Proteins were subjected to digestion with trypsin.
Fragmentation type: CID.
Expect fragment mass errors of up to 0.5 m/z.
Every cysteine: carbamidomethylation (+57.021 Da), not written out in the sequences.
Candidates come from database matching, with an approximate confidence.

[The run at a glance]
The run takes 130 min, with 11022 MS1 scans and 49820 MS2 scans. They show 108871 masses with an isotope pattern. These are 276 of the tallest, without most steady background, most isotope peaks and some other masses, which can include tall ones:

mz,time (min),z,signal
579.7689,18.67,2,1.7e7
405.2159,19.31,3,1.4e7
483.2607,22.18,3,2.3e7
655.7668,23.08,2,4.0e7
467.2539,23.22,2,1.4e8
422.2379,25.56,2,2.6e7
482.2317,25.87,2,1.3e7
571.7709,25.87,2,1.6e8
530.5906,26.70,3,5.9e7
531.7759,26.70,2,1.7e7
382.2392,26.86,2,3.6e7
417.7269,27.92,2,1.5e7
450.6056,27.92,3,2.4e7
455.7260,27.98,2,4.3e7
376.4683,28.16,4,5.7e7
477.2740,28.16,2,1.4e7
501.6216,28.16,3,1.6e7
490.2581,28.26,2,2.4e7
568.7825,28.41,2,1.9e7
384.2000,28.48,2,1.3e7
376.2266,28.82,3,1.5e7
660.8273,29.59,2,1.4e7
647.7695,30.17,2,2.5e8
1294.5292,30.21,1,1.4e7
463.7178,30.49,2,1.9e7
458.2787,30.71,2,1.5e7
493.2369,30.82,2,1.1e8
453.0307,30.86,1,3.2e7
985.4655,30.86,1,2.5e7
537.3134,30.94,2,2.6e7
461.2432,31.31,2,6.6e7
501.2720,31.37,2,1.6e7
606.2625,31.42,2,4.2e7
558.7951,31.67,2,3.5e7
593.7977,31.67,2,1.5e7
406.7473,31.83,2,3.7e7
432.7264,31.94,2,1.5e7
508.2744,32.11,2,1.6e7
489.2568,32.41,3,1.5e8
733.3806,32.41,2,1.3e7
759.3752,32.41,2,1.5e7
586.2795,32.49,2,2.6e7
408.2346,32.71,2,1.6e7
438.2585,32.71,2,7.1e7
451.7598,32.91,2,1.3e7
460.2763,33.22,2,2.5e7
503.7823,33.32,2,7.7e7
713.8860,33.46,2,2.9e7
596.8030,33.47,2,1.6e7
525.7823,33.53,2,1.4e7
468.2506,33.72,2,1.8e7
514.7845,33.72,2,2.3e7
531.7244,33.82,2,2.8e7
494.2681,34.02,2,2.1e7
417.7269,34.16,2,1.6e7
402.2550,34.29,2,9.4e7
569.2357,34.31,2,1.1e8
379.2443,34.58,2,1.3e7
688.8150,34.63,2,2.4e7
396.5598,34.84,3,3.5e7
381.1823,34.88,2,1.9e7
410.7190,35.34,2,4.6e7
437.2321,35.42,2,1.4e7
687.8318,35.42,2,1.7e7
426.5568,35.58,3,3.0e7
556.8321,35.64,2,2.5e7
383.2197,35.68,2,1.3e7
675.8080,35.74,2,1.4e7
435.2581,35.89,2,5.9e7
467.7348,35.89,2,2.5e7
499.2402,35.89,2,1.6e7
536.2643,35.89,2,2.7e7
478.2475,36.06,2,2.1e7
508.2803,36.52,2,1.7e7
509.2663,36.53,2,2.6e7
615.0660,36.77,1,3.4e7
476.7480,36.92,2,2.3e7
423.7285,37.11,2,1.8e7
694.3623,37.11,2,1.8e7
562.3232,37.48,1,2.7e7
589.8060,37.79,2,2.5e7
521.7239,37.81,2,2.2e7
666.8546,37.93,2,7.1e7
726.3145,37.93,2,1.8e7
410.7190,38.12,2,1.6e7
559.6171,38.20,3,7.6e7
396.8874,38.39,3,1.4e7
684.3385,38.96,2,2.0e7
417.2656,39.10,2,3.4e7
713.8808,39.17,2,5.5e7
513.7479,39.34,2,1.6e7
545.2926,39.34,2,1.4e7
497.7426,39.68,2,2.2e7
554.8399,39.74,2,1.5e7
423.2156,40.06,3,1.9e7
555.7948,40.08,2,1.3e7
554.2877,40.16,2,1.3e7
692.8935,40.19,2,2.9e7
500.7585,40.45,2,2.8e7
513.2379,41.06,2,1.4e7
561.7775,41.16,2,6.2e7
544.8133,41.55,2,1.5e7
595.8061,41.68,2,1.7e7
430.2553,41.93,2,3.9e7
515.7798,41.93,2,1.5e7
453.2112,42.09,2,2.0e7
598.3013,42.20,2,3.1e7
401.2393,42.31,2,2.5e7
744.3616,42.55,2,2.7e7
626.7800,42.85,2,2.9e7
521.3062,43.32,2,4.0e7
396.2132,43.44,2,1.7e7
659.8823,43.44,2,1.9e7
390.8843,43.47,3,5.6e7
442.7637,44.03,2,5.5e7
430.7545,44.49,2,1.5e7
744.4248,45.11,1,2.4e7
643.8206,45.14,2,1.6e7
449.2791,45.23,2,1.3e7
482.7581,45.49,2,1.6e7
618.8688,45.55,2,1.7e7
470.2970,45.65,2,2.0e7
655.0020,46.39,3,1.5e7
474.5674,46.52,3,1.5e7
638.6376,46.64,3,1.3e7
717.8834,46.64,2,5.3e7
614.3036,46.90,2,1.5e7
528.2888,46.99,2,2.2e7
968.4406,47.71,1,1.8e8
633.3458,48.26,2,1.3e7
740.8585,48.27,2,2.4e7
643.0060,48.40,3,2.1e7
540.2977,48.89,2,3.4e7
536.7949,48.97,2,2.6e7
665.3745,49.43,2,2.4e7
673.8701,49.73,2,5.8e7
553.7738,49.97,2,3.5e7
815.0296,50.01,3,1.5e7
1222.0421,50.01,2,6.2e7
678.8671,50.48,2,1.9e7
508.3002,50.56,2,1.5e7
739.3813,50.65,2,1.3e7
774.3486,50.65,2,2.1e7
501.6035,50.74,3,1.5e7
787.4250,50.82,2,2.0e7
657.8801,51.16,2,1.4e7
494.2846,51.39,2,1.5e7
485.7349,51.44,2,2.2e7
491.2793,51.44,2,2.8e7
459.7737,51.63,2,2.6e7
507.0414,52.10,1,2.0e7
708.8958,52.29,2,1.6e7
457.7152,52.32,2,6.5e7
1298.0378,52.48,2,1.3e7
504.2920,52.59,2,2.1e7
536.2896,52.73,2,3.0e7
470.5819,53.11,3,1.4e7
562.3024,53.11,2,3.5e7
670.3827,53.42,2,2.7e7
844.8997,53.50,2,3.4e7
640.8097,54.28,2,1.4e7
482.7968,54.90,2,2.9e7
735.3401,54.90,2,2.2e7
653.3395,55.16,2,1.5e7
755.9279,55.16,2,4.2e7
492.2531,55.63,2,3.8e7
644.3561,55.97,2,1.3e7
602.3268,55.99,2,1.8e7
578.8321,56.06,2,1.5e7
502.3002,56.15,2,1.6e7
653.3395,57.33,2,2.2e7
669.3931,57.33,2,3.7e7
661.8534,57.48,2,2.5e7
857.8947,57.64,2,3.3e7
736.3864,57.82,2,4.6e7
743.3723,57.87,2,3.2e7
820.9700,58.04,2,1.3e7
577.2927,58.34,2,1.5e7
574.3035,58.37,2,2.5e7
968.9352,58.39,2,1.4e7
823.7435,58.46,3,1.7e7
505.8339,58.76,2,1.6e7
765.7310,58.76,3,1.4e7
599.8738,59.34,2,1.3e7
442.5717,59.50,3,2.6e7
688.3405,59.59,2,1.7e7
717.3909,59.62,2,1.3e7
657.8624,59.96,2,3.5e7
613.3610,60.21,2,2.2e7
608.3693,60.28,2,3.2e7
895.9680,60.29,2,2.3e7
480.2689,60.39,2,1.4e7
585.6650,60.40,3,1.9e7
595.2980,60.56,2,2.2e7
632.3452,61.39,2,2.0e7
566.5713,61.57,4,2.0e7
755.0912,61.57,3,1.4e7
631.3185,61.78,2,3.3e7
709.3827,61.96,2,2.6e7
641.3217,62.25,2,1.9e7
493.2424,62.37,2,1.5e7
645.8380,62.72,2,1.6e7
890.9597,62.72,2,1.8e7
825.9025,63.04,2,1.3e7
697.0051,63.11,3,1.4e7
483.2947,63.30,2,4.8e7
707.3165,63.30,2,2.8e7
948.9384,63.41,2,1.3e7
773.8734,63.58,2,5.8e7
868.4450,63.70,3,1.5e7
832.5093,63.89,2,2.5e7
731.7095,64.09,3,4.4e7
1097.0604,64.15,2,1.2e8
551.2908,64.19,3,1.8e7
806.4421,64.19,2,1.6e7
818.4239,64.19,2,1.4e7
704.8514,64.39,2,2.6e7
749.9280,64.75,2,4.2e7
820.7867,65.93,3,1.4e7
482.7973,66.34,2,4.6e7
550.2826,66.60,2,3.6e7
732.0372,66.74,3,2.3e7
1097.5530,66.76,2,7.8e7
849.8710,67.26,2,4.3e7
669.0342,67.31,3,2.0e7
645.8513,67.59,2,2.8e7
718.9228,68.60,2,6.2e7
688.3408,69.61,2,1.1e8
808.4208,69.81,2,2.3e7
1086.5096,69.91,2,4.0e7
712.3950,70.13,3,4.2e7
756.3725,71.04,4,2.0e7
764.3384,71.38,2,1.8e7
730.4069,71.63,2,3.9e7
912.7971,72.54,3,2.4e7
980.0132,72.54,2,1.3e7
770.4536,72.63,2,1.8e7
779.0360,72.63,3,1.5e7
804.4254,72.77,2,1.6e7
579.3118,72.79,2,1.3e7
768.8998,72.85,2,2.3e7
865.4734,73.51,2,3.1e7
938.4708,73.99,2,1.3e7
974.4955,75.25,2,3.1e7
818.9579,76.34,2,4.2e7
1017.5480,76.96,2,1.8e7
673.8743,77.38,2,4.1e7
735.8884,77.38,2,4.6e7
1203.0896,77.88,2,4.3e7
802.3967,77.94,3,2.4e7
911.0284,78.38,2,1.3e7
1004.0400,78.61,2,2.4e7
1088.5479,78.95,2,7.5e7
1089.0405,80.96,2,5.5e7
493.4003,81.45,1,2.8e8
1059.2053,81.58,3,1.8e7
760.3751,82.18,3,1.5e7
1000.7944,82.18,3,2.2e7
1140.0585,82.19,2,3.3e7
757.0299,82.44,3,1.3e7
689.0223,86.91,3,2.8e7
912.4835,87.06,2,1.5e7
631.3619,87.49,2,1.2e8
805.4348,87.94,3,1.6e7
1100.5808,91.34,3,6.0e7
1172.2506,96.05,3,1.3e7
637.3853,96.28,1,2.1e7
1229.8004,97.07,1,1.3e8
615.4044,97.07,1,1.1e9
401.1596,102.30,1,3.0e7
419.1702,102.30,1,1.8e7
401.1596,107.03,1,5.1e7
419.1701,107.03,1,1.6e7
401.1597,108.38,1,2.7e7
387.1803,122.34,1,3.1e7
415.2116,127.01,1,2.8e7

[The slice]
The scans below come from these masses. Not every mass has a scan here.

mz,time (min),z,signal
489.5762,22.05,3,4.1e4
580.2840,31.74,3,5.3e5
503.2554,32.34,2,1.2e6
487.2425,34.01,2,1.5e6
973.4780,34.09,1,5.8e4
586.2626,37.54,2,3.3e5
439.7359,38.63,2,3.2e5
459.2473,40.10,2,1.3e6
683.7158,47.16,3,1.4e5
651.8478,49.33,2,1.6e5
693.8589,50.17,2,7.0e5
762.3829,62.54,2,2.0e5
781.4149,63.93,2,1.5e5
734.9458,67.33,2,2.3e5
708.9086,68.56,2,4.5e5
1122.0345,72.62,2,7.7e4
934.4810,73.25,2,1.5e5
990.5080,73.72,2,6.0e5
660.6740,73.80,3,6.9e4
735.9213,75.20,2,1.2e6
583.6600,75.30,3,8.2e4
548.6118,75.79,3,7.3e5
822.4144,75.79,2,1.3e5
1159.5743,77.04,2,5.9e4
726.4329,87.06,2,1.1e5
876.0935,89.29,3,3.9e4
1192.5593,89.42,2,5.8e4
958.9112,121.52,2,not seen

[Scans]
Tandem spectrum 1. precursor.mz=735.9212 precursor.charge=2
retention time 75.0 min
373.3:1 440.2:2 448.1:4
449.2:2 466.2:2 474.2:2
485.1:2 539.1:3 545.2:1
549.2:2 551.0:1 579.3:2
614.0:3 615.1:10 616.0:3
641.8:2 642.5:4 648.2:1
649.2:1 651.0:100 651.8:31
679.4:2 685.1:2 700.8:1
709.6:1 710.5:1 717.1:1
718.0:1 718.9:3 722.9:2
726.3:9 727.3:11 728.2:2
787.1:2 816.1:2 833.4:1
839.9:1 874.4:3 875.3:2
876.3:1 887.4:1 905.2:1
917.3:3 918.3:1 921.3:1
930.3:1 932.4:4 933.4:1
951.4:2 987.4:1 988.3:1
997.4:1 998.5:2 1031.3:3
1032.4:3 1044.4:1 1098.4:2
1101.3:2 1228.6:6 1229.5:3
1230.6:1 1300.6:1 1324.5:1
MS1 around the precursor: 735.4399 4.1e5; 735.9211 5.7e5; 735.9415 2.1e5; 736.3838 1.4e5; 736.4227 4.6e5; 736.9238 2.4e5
Peak assignments: y4 (474.2) | b6 (539.1) | y12-H2O^2 (641.8) | y12^2 (651.0) | y8 (932.4) | y8+i (933.4) | y9 (1031.3) | y9+i (1032.4)
Top hit: GIPTAVNCLATLLK 99%

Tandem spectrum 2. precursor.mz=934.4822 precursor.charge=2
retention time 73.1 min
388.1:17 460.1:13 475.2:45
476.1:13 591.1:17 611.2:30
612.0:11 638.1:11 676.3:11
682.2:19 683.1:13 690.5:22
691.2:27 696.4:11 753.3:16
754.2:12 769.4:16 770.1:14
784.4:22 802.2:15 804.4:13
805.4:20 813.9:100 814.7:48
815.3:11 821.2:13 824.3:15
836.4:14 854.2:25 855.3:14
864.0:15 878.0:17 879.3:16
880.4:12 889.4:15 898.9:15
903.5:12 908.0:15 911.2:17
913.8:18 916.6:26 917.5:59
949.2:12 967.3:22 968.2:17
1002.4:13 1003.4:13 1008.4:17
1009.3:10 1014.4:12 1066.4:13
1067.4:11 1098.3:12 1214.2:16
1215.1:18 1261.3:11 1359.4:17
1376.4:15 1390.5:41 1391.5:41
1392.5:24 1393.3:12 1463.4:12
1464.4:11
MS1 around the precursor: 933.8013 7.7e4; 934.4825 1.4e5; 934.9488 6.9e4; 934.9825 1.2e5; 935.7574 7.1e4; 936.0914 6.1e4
Peak assignments: b5-H2O (460.1) | y9-H2O^2 (475.2) | y5 (611.2) | y5+i (612.0) | y6 (682.2) | y7 (753.3) | y14^2 (769.4) | b8 (802.2) | y8 (854.2) | y8+i (855.3) | y17^2 (898.9) | y9 (967.3) | y9+i (968.2) | b10 (1014.4) | y10 (1066.4) | y10+i (1067.4) | y13 (1390.5) | y13+i (1391.5)
Top hit: AATSFPQVVLTAASFDSR 99%

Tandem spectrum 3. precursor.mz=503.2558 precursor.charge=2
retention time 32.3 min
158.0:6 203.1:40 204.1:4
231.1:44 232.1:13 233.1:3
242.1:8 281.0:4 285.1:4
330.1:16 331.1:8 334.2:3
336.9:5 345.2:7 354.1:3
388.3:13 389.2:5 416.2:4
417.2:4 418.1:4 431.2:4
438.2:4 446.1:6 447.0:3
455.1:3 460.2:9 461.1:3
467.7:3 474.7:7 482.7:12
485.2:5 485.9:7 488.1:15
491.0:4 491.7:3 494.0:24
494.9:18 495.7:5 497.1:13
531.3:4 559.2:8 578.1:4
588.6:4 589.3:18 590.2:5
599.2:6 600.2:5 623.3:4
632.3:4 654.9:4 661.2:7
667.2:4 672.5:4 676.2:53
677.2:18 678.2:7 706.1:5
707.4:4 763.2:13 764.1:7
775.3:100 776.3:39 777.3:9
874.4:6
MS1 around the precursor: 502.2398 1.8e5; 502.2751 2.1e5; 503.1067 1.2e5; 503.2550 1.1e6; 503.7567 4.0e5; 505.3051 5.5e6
Peak assignments: y1-NH3 (158.0) | a2 (203.1) | b2 (231.1) | y2 (232.1) | b3 (330.1) | y3 (345.2) | y7^2 (388.3) | b4 (417.2) | y4 (460.2) | y4+i (461.1) | prec-H2O^2 (494.0) | y5 (589.3) | y5+i (590.2) | b6 (661.2) | y6 (676.2) | y6+i (677.2) | y7 (775.3) | y7+i (776.3) | y8 (874.4)
Top hit: MVVSEDIGR 99%

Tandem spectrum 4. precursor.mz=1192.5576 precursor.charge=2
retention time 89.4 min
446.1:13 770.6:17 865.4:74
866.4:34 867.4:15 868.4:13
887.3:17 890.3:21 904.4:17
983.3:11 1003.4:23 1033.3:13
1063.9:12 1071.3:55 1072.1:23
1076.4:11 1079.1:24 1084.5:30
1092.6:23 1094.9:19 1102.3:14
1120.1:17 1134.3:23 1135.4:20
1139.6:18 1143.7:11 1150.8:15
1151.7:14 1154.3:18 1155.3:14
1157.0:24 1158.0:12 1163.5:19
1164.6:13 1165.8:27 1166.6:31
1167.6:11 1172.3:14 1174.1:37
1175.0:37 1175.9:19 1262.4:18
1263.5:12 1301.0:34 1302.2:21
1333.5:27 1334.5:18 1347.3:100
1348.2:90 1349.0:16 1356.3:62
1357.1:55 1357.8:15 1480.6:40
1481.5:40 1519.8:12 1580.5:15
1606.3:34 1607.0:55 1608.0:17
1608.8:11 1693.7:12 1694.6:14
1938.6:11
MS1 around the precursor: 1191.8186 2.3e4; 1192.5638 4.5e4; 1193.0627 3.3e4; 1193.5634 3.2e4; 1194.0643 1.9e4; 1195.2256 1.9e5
Peak assignments: b5 or y4 (446.1) | b10-NH3 (887.3) | y8 (890.3) | b10 (904.4) | y9 (1003.4) | b11-H2O (1033.3) | y20^2 (1063.9) | y21^2 (1092.6) | y10 (1134.3) | y10+i (1135.4) | y11 (1262.4) | y11+i (1263.5) | y12 (1333.5) | y12+i (1334.5) | y13 (1480.6) | y13+i (1481.5) | y15 (1693.7) | y15+i (1694.6) | b19 or y18 (1938.6)
Top hit: SLGSTGGMNVFAQMIEEADGLEK 99%

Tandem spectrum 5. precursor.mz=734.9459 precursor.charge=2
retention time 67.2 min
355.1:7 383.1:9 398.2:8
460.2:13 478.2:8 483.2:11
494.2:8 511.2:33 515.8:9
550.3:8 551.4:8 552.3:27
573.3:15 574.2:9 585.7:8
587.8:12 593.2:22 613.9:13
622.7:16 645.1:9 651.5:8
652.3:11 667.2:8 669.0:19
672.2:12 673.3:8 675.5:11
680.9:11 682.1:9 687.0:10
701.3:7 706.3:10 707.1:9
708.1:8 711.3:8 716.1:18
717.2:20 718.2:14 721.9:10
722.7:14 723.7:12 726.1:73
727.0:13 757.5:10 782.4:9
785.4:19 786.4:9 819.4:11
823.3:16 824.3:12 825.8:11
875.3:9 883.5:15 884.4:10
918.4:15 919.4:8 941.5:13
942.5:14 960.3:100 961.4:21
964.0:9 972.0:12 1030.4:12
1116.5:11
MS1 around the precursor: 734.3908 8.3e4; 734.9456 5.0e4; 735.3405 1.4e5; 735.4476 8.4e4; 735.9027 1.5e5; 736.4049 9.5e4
Peak assignments: b4-NH3 (383.1) | y4 (460.2) | b5-NH3 (511.2) | y5 (573.3) | b7-NH3 (667.2) | y6 (672.2) | prec-H2O^2 (726.1) | y7 (785.4) | y7+i (786.4) | y9 (941.5)
Top hit: QLASQGVLVILTAR 99%

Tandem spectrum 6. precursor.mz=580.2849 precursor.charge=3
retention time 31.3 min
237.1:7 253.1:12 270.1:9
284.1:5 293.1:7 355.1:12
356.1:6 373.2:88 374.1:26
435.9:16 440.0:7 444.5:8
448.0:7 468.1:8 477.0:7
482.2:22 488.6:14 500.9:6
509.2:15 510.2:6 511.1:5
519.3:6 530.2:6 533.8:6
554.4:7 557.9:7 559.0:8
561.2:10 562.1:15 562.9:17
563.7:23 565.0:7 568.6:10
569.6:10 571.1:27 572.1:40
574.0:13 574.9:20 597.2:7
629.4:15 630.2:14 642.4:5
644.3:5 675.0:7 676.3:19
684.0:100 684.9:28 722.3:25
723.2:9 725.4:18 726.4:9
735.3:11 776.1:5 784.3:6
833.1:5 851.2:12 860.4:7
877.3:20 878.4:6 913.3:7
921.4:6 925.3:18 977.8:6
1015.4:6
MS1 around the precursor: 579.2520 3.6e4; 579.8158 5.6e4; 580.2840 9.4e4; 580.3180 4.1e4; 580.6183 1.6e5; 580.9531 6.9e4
Peak assignments: b2-NH3 (253.1) | b2 (270.1) | y3 (373.2) | y3+i (374.1) | b7-H2O^2 (435.9) | b4 (482.2) | b8^2 (509.2) | y9-H2O^2 (562.9) | y9^2 (572.1) | b5 (597.2) | y10^2 (629.4) | b11^2 (684.0) | y6 (722.3) | y6+i (723.2) | b6 (725.4) | b6+i (726.4) | y12^2 (735.3) | y7 (851.2)
Top hit: LRPDDKYEFSDPTR 99%

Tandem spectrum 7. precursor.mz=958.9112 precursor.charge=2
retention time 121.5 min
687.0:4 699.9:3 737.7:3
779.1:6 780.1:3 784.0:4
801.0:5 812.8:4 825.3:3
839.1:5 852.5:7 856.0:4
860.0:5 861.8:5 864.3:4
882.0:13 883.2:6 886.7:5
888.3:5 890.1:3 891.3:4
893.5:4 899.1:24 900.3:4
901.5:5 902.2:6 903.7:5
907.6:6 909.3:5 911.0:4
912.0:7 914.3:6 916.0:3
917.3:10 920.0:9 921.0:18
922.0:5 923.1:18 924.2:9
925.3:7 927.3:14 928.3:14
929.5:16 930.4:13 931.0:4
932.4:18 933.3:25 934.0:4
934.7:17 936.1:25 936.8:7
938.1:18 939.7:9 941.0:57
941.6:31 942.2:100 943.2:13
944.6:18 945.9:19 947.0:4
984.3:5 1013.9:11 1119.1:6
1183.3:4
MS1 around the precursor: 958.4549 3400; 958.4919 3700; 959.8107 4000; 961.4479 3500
Peak assignments: no assignments
Top hit: none found

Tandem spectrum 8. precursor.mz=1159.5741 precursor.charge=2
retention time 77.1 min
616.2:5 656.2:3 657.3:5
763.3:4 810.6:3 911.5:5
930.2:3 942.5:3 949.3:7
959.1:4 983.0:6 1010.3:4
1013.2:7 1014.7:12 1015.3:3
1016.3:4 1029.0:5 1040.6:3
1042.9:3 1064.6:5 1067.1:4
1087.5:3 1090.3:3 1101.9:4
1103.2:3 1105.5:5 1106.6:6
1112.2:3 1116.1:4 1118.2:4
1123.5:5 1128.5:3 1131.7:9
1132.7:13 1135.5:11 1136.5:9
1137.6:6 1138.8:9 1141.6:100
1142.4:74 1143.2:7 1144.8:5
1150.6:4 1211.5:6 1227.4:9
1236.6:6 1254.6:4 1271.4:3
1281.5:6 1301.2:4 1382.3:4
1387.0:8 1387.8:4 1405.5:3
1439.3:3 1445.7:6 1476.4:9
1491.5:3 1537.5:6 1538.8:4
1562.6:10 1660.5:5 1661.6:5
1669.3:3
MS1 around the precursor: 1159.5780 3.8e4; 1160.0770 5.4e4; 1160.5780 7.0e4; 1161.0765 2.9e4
Peak assignments: y5 (616.2) | y6 (763.3) | b10 (942.5) | y8 (949.3) | y10 (1135.5) | y10+i (1136.5) | y13 (1491.5) | b16-H2O (1537.5) | y14 (1562.6)
Top hit: LAGGCPSIADQLSVDAFLEQAR 90%

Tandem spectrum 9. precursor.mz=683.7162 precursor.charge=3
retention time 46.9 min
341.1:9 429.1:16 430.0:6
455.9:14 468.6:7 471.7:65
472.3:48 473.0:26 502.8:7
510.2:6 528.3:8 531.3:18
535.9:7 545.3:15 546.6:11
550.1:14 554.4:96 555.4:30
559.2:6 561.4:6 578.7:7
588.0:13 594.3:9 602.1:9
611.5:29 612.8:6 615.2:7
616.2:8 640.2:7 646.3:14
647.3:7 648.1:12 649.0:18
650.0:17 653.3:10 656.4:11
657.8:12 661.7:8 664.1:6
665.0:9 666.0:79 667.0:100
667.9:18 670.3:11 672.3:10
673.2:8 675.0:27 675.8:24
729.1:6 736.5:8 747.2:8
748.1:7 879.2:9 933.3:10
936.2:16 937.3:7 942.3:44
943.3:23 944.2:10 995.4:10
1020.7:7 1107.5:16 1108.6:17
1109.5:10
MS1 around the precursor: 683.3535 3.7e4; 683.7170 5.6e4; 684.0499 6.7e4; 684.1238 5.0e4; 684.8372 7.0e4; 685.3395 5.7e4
Peak assignments: b6^2 (341.1) | y9^2 (471.7) | y10^2 (528.3) | b11-H2O^2 (545.3) | b11^2 (554.4) | b15-H2O^2 (736.5) | y9 (942.3) | y9+i (943.3) | b11 (1107.5)
Top hit: SLRPLLAAN(deam)GLPPSTPSTQK 35%; or anything else 65%

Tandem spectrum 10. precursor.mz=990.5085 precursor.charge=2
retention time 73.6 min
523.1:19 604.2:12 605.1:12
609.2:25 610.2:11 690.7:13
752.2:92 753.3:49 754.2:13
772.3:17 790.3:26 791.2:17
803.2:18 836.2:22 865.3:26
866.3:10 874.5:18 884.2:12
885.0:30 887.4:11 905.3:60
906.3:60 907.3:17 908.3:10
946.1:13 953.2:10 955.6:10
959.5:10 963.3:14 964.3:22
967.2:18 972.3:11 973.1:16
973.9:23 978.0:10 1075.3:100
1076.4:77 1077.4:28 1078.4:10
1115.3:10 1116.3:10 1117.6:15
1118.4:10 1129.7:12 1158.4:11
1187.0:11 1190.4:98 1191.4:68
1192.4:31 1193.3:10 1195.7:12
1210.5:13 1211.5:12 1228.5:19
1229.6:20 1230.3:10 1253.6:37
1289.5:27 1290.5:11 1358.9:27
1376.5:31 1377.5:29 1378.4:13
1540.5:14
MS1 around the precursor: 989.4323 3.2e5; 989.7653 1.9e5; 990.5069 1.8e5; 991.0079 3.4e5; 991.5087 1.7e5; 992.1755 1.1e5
Peak assignments: y4 (523.1) | b5 (604.2) | y6 (752.2) | y6+i (753.3) | b7-H2O (772.3) | b7 (790.3) | b7+i (791.2) | y7 (865.3) | y7+i (866.3) | b8 (905.3) | y9 (1075.3) | y9+i (1076.4) | y10 (1190.4) | y10+i (1191.4) | b11-H2O (1210.5) | b11-H2O+i (1211.5) | b11 (1228.5) | y11 (1289.5) | y11+i (1290.5) | y12 (1376.5) | y12+i (1377.5)
Top hit: IVLDYSVDPLINDSNFR 99%

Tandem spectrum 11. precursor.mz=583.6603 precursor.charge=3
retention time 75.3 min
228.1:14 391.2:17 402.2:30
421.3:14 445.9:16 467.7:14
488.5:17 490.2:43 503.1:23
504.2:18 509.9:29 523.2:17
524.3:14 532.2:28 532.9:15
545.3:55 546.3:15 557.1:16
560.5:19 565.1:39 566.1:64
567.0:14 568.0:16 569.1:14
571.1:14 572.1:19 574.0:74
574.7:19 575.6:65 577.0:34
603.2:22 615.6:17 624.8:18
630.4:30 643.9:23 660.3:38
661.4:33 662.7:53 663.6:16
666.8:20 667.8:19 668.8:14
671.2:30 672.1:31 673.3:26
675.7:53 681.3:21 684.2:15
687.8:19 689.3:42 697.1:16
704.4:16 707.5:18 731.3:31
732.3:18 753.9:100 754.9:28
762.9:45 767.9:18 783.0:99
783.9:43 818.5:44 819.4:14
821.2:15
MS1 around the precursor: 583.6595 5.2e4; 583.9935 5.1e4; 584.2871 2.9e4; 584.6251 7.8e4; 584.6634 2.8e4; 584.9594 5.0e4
Peak assignments: b9^2 (445.9) | y4 (490.2) | b10^2 (509.9) | b6-H2O (523.2) | b11^2 (545.3) | b12^2 (574.0) | y5 (603.2) | b13^2 (630.4) | y6 (660.3) | b14^2 (687.8) | y7 (731.3) | y7+i (732.3) | y15^2 (783.0) | y16^2 (818.5)
Top hit: IAGGLEHLVQAGLDSLR 99%

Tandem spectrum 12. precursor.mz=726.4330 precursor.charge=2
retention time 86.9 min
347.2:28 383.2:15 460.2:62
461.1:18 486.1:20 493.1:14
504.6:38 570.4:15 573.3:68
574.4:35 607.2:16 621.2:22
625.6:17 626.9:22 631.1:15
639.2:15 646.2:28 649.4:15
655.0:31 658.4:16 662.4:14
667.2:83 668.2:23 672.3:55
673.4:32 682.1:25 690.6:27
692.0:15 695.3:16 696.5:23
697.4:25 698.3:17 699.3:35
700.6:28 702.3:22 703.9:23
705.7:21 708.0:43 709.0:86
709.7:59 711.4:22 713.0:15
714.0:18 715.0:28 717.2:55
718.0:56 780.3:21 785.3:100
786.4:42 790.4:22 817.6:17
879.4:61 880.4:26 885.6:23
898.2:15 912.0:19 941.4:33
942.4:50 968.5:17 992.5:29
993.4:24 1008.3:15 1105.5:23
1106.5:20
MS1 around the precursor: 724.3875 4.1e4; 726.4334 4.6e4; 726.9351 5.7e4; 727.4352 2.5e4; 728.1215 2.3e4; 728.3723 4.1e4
Compared with scan 5, this peptide measures about 17.03 Da lighter. The peaks in common include that scan's y4, y5, y6, y7 and y9.
Peak assignments: y3 (347.2) | b4 (383.2) | y4 (460.2) | y4+i (461.1) | b5-H2O (493.1) | y5 (573.3) | b7 (667.2) | b7+i (668.2) | y6 (672.3) | prec-H2O^2 (717.2) | b8 (780.3) | y7 (785.3) | y7+i (786.4) | b9 (879.4) | b9+i (880.4) | y9 (941.4) | b10 (992.5) | b11 (1105.5) | b11+i (1106.5)
Top hit: (pyro)-QLASQGVLVILTAR 99%

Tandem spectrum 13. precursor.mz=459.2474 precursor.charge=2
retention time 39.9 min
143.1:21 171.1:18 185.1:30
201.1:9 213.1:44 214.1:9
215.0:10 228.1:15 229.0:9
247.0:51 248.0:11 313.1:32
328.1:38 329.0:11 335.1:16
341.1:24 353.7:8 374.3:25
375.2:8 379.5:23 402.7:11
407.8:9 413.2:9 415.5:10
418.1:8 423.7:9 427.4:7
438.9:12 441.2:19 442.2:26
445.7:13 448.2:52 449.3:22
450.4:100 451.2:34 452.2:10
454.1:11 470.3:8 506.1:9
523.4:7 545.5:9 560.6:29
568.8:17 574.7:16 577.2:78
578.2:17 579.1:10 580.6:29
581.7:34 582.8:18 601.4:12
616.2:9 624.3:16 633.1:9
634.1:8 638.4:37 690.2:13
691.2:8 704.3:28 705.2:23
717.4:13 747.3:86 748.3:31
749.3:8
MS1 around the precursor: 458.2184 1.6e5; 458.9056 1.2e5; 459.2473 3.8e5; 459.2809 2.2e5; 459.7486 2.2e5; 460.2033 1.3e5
Peak assignments: a2 (143.1) | b2 (171.1) | b3 (228.1) | y2 (335.1) | b4 (341.1) | y6^2 (374.3) | y3 (448.2) | prec-H2O^2 (450.4) | b5 (470.3) | y4 (577.2) | y4+i (578.2) | y5 (690.2) | y6 (747.3) | y6+i (748.3)
Top hit: GIGLEICR 80%; or anything else 20%

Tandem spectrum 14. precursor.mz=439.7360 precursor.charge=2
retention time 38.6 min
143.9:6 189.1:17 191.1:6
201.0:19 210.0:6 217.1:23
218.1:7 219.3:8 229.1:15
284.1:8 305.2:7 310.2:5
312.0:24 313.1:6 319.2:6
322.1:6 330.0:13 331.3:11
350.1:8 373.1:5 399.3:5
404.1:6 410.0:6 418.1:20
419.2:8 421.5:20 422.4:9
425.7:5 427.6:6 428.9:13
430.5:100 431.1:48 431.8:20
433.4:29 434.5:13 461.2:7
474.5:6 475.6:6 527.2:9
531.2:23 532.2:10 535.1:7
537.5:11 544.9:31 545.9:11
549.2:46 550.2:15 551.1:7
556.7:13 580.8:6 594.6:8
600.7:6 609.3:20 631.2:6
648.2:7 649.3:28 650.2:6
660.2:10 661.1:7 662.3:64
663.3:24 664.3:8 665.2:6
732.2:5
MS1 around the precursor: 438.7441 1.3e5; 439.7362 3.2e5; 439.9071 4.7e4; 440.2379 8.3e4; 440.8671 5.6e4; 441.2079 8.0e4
Peak assignments: a2 (189.1) | b2 (217.1) | b3-H2O (312.0) | b3 (330.0) | y3 (331.3) | y4 (418.1) | prec-H2O^2 (430.5) | b4 (461.2) | y5 (549.2) | y5+i (550.2) | y6 (662.3) | y6+i (663.3) | b7 (732.2)
Top hit: DTLMSIAK 85%; or anything else 15%

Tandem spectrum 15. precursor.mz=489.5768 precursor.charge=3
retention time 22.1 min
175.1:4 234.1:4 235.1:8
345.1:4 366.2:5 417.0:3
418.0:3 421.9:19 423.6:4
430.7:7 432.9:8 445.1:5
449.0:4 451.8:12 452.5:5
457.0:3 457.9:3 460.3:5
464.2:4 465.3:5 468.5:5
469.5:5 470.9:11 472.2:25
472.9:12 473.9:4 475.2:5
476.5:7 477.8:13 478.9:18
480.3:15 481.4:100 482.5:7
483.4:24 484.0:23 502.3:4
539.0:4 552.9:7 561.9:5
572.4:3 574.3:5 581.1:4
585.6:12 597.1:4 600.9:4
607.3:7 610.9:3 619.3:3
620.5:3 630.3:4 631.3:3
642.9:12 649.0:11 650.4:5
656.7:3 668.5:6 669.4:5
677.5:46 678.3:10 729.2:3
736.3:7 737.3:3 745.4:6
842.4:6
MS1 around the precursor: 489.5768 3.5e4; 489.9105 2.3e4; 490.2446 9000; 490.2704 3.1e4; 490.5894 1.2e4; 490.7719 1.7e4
Peak assignments: y1 (175.1) | y3 (345.1) | b8-H2O^2 (421.9) | y7^2 (432.9) | y8^2 (483.4) | b5 (502.3) | y5 (607.3) | y11^2 (649.0) | y12^2 (677.5) | y6 (736.3) | y6+i (737.3)
Top hit: IGGHHTQEDFAVR 99%

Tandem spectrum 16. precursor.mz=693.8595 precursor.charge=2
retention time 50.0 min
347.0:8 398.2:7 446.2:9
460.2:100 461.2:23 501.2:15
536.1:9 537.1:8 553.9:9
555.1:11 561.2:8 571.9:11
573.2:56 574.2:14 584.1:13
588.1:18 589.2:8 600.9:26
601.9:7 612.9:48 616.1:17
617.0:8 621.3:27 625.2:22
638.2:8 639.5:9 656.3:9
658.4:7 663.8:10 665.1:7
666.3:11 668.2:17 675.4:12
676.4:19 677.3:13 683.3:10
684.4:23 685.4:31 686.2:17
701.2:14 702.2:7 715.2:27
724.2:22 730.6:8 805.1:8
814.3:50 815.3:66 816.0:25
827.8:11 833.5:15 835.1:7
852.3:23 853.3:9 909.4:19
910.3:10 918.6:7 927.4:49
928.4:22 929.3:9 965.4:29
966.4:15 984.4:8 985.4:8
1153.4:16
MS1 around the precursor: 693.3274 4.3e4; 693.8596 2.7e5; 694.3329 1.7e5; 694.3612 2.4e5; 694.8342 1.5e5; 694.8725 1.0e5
Peak assignments: y4 or b5 (460.2) | b6-H2O or y5-H2O (555.1) | y5 or b6 (573.2) | y11^2 (600.9) | a7 (658.4) | b7-H2O (668.2) | y6-H2O (683.3) | y6 (701.2) | y6+i (702.2) | y7 or b8 (814.3) | b9-H2O or y8-H2O (909.4) | y8 or b9 (927.4) | y9 (984.4)
Top hit: GESEGLLQLPTDK 99%

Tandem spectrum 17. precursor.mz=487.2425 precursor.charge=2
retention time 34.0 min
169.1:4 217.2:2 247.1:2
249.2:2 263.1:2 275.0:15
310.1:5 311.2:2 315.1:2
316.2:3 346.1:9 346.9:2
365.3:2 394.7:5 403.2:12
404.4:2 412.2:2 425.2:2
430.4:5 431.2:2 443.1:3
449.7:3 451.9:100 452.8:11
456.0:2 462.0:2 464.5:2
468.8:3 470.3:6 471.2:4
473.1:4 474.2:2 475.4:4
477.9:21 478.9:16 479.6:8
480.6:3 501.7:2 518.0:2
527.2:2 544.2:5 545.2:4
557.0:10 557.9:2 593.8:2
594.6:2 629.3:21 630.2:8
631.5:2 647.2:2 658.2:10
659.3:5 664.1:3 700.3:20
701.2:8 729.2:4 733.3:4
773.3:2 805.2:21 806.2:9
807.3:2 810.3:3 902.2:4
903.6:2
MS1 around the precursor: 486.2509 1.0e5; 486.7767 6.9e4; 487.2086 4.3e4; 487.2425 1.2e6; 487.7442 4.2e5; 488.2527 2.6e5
Peak assignments: b2 (169.1) | y2 (310.1) | b3 (316.2) | y6^2 (403.2) | y7^2 (451.9) | y3 (473.1) | y4 (544.2) | b6-NH3 (647.2) | y5 (658.2) | y5+i (659.3) | b6 (664.1) | y6 (805.2) | y6+i (806.2) | b7-NH3 (810.3)
Top hit: APFNAYYK 99%

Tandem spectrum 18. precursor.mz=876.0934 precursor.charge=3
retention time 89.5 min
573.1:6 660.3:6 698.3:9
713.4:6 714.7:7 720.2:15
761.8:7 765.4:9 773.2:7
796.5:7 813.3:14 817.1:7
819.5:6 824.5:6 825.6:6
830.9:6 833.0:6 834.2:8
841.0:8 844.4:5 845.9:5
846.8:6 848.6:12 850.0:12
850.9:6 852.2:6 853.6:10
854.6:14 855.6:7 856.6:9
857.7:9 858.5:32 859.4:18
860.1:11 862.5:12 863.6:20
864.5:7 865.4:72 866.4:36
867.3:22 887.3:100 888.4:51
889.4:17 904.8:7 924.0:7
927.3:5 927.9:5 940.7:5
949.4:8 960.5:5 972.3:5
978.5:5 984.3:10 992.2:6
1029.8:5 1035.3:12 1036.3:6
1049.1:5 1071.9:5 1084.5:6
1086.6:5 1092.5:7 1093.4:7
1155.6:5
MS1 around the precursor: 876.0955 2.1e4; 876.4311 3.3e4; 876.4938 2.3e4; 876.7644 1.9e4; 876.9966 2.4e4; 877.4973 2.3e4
Peak assignments: y7 (573.1) | b6 (660.3) | y8 (720.2) | b7 (773.2) | b16^2 (853.6) | y20^2 (927.3) | y21^2 (984.3) | y13 (1035.3) | y13+i (1036.3)
Top hit: DKDAMVLSVLQM(ox)LMGGGGSFSAGGPGK 45%; or DKDAMVLSVLQMLM(ox)GGGGSFSAGGPGK 40%; or anything else 15%

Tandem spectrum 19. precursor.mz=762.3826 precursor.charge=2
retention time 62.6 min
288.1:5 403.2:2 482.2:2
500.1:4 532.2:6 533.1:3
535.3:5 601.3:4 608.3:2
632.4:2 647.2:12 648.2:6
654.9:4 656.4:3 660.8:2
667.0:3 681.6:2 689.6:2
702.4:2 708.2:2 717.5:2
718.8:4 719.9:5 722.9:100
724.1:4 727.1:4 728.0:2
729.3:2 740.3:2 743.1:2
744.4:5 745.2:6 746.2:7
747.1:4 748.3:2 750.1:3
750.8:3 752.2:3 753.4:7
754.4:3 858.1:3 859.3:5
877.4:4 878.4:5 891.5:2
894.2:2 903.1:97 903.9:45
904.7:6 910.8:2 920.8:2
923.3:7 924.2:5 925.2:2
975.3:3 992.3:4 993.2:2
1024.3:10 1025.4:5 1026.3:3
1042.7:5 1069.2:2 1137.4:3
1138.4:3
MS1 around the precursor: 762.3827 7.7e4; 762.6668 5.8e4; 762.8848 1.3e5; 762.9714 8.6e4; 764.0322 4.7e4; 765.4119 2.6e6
Peak assignments: y2 (288.1) | y3 (403.2) | b5-H2O (482.2) | b5 (500.1) | y4 (532.2) | b6 (601.3) | y5 (647.2) | y5+i (648.2) | b7-H2O (746.2) | b7-H2O+i (747.1) | b8-H2O (859.3) | b8 (877.4) | y7 (923.3) | b9 (992.3) | b9+i (993.2) | y8 (1024.3) | y8+i (1025.4) | y9 (1137.4)
Top hit: GSLEITYLDEDLR 90%

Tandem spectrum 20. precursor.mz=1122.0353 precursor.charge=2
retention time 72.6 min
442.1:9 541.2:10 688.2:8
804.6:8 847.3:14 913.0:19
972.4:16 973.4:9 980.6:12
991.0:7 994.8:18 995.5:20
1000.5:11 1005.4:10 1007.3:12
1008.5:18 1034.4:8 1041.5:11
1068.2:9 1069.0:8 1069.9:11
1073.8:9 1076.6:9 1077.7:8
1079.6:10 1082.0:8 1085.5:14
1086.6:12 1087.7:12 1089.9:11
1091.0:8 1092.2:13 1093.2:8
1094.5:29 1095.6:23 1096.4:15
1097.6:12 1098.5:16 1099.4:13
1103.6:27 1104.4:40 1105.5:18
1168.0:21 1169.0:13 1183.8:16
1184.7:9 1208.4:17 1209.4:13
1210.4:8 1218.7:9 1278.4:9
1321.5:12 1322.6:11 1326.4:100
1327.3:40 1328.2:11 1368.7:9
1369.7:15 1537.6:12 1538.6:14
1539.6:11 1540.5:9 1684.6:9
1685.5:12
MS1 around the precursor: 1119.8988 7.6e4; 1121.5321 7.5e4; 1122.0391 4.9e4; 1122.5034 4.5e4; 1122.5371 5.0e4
Peak assignments: b5-NH3 (442.1) | b6-NH3 (541.2) | b7-NH3 (688.2) | y9 (847.3) | y10 (1007.3) | b10 (1034.4) | y11 (1094.5) | y11+i (1095.6) | y12 (1208.4) | y12+i (1209.4) | y13 (1321.5) | y13+i (1322.6) | y15 (1537.6) | y15+i (1538.6) | y16 (1684.6)
Top hit: QGMAAVFSEINSCGGSLTSGLR selected as M+1 90%

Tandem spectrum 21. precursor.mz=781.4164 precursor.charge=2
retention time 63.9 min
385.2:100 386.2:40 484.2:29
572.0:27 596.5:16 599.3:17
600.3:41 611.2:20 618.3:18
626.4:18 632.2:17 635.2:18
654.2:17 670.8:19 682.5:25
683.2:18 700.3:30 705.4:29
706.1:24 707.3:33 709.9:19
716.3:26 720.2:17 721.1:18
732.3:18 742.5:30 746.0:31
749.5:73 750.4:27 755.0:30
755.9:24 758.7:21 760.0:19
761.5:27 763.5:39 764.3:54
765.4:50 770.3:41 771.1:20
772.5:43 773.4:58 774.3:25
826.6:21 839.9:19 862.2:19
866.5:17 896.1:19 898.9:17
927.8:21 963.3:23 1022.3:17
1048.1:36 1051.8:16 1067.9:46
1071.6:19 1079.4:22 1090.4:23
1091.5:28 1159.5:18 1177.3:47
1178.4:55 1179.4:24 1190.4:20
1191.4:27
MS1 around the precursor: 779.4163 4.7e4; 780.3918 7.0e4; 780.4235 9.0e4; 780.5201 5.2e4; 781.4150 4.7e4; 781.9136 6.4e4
Peak assignments: y3 (385.2) | y4 (484.2) | y5 (599.3) | b7 (600.3) | y6 (700.3) | prec-H2O^2 (772.5) | b9 (862.2) | b10 (963.3) | y10 (1090.4) | b12-H2O (1159.5) | y11 (1191.4)
Top hit: GSIITGADFTDVPLR 98%

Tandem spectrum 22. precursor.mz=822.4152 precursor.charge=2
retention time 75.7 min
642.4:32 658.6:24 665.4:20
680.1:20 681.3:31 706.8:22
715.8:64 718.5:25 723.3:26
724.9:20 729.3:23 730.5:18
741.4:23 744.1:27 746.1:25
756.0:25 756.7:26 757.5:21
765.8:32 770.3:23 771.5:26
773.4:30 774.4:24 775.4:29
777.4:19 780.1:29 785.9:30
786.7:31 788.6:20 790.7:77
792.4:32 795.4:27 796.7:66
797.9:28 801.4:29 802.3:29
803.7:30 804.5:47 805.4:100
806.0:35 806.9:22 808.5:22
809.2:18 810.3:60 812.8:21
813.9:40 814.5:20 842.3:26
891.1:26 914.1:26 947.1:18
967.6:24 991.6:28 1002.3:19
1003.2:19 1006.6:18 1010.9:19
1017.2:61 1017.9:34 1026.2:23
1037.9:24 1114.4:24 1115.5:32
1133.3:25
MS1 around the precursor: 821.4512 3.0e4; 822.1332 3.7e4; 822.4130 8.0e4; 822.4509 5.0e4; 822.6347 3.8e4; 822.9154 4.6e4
Peak assignments: y6 (642.4) | y14^2 (765.8) | y7 (773.4) | y9 (967.6) | b9 (1002.3) | y10 (1114.4) | b10 (1115.5)
Top hit: LGDDEFGHMLAGILR 99%

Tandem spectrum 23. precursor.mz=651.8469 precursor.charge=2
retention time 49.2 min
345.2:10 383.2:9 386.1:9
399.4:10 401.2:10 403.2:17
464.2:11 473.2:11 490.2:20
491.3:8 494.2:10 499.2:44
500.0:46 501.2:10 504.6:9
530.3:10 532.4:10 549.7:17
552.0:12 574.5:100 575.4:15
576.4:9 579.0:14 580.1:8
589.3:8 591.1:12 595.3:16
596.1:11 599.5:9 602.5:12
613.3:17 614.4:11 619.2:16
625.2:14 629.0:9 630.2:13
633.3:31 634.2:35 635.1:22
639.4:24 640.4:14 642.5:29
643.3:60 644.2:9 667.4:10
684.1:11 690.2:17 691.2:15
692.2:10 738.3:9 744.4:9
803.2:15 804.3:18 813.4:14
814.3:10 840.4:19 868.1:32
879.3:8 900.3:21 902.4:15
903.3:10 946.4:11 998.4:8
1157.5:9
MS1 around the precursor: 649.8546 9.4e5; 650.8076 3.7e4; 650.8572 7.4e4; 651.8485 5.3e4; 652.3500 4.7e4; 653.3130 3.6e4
Peak assignments: b4-H2O (383.2) | y3-NH3 (386.1) | b4 (401.2) | y3 (403.2) | y4 (490.2) | y4+i (491.3) | b5 (500.0) | b5+i (501.2) | b6-H2O (595.3) | b6 (613.3) | y5 (619.2) | y6 (690.2) | y7 (803.2) | b8 (813.4) | b9 (900.3) | y8 (902.4) | y8+i (903.3)
Top hit: DLTAVIAESQQK 99%

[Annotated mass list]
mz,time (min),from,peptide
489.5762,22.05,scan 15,IGGHHTQEDFAVR
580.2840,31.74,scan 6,LRPDDKYEFSDPTR
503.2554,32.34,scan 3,MVVSEDIGR
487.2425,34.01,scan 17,APFNAYYK
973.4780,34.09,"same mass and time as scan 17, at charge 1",APFNAYYK
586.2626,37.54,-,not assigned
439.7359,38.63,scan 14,DTLMSIAK
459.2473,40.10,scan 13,GIGLEICR (uncertain)
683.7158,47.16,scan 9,SLRPLLAAN(deam)GLPPSTPSTQK (only a guess)
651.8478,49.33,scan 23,DLTAVIAESQQK
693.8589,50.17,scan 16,GESEGLLQLPTDK
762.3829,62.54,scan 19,GSLEITYLDEDLR
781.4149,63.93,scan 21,GSIITGADFTDVPLR
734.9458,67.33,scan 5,QLASQGVLVILTAR
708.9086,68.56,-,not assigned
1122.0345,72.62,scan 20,QGMAAVFSEINSCGGSLTSGLR selected as M+1
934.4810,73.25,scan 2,AATSFPQVVLTAASFDSR
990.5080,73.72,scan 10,IVLDYSVDPLINDSNFR
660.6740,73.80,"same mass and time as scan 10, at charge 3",IVLDYSVDPLINDSNFR
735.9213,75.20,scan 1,GIPTAVNCLATLLK
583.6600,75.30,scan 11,IAGGLEHLVQAGLDSLR
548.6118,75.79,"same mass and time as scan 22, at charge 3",LGDDEFGHMLAGILR
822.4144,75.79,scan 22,LGDDEFGHMLAGILR
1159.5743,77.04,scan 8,LAGGCPSIADQLSVDAFLEQAR
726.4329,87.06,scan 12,(pyro)-QLASQGVLVILTAR
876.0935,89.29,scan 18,DKDAMVLSVLQM(ox)LMGGGGSFSAGGPGK (site uncertain)
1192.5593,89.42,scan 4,SLGSTGGMNVFAQMIEEADGLEK
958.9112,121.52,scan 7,not assigned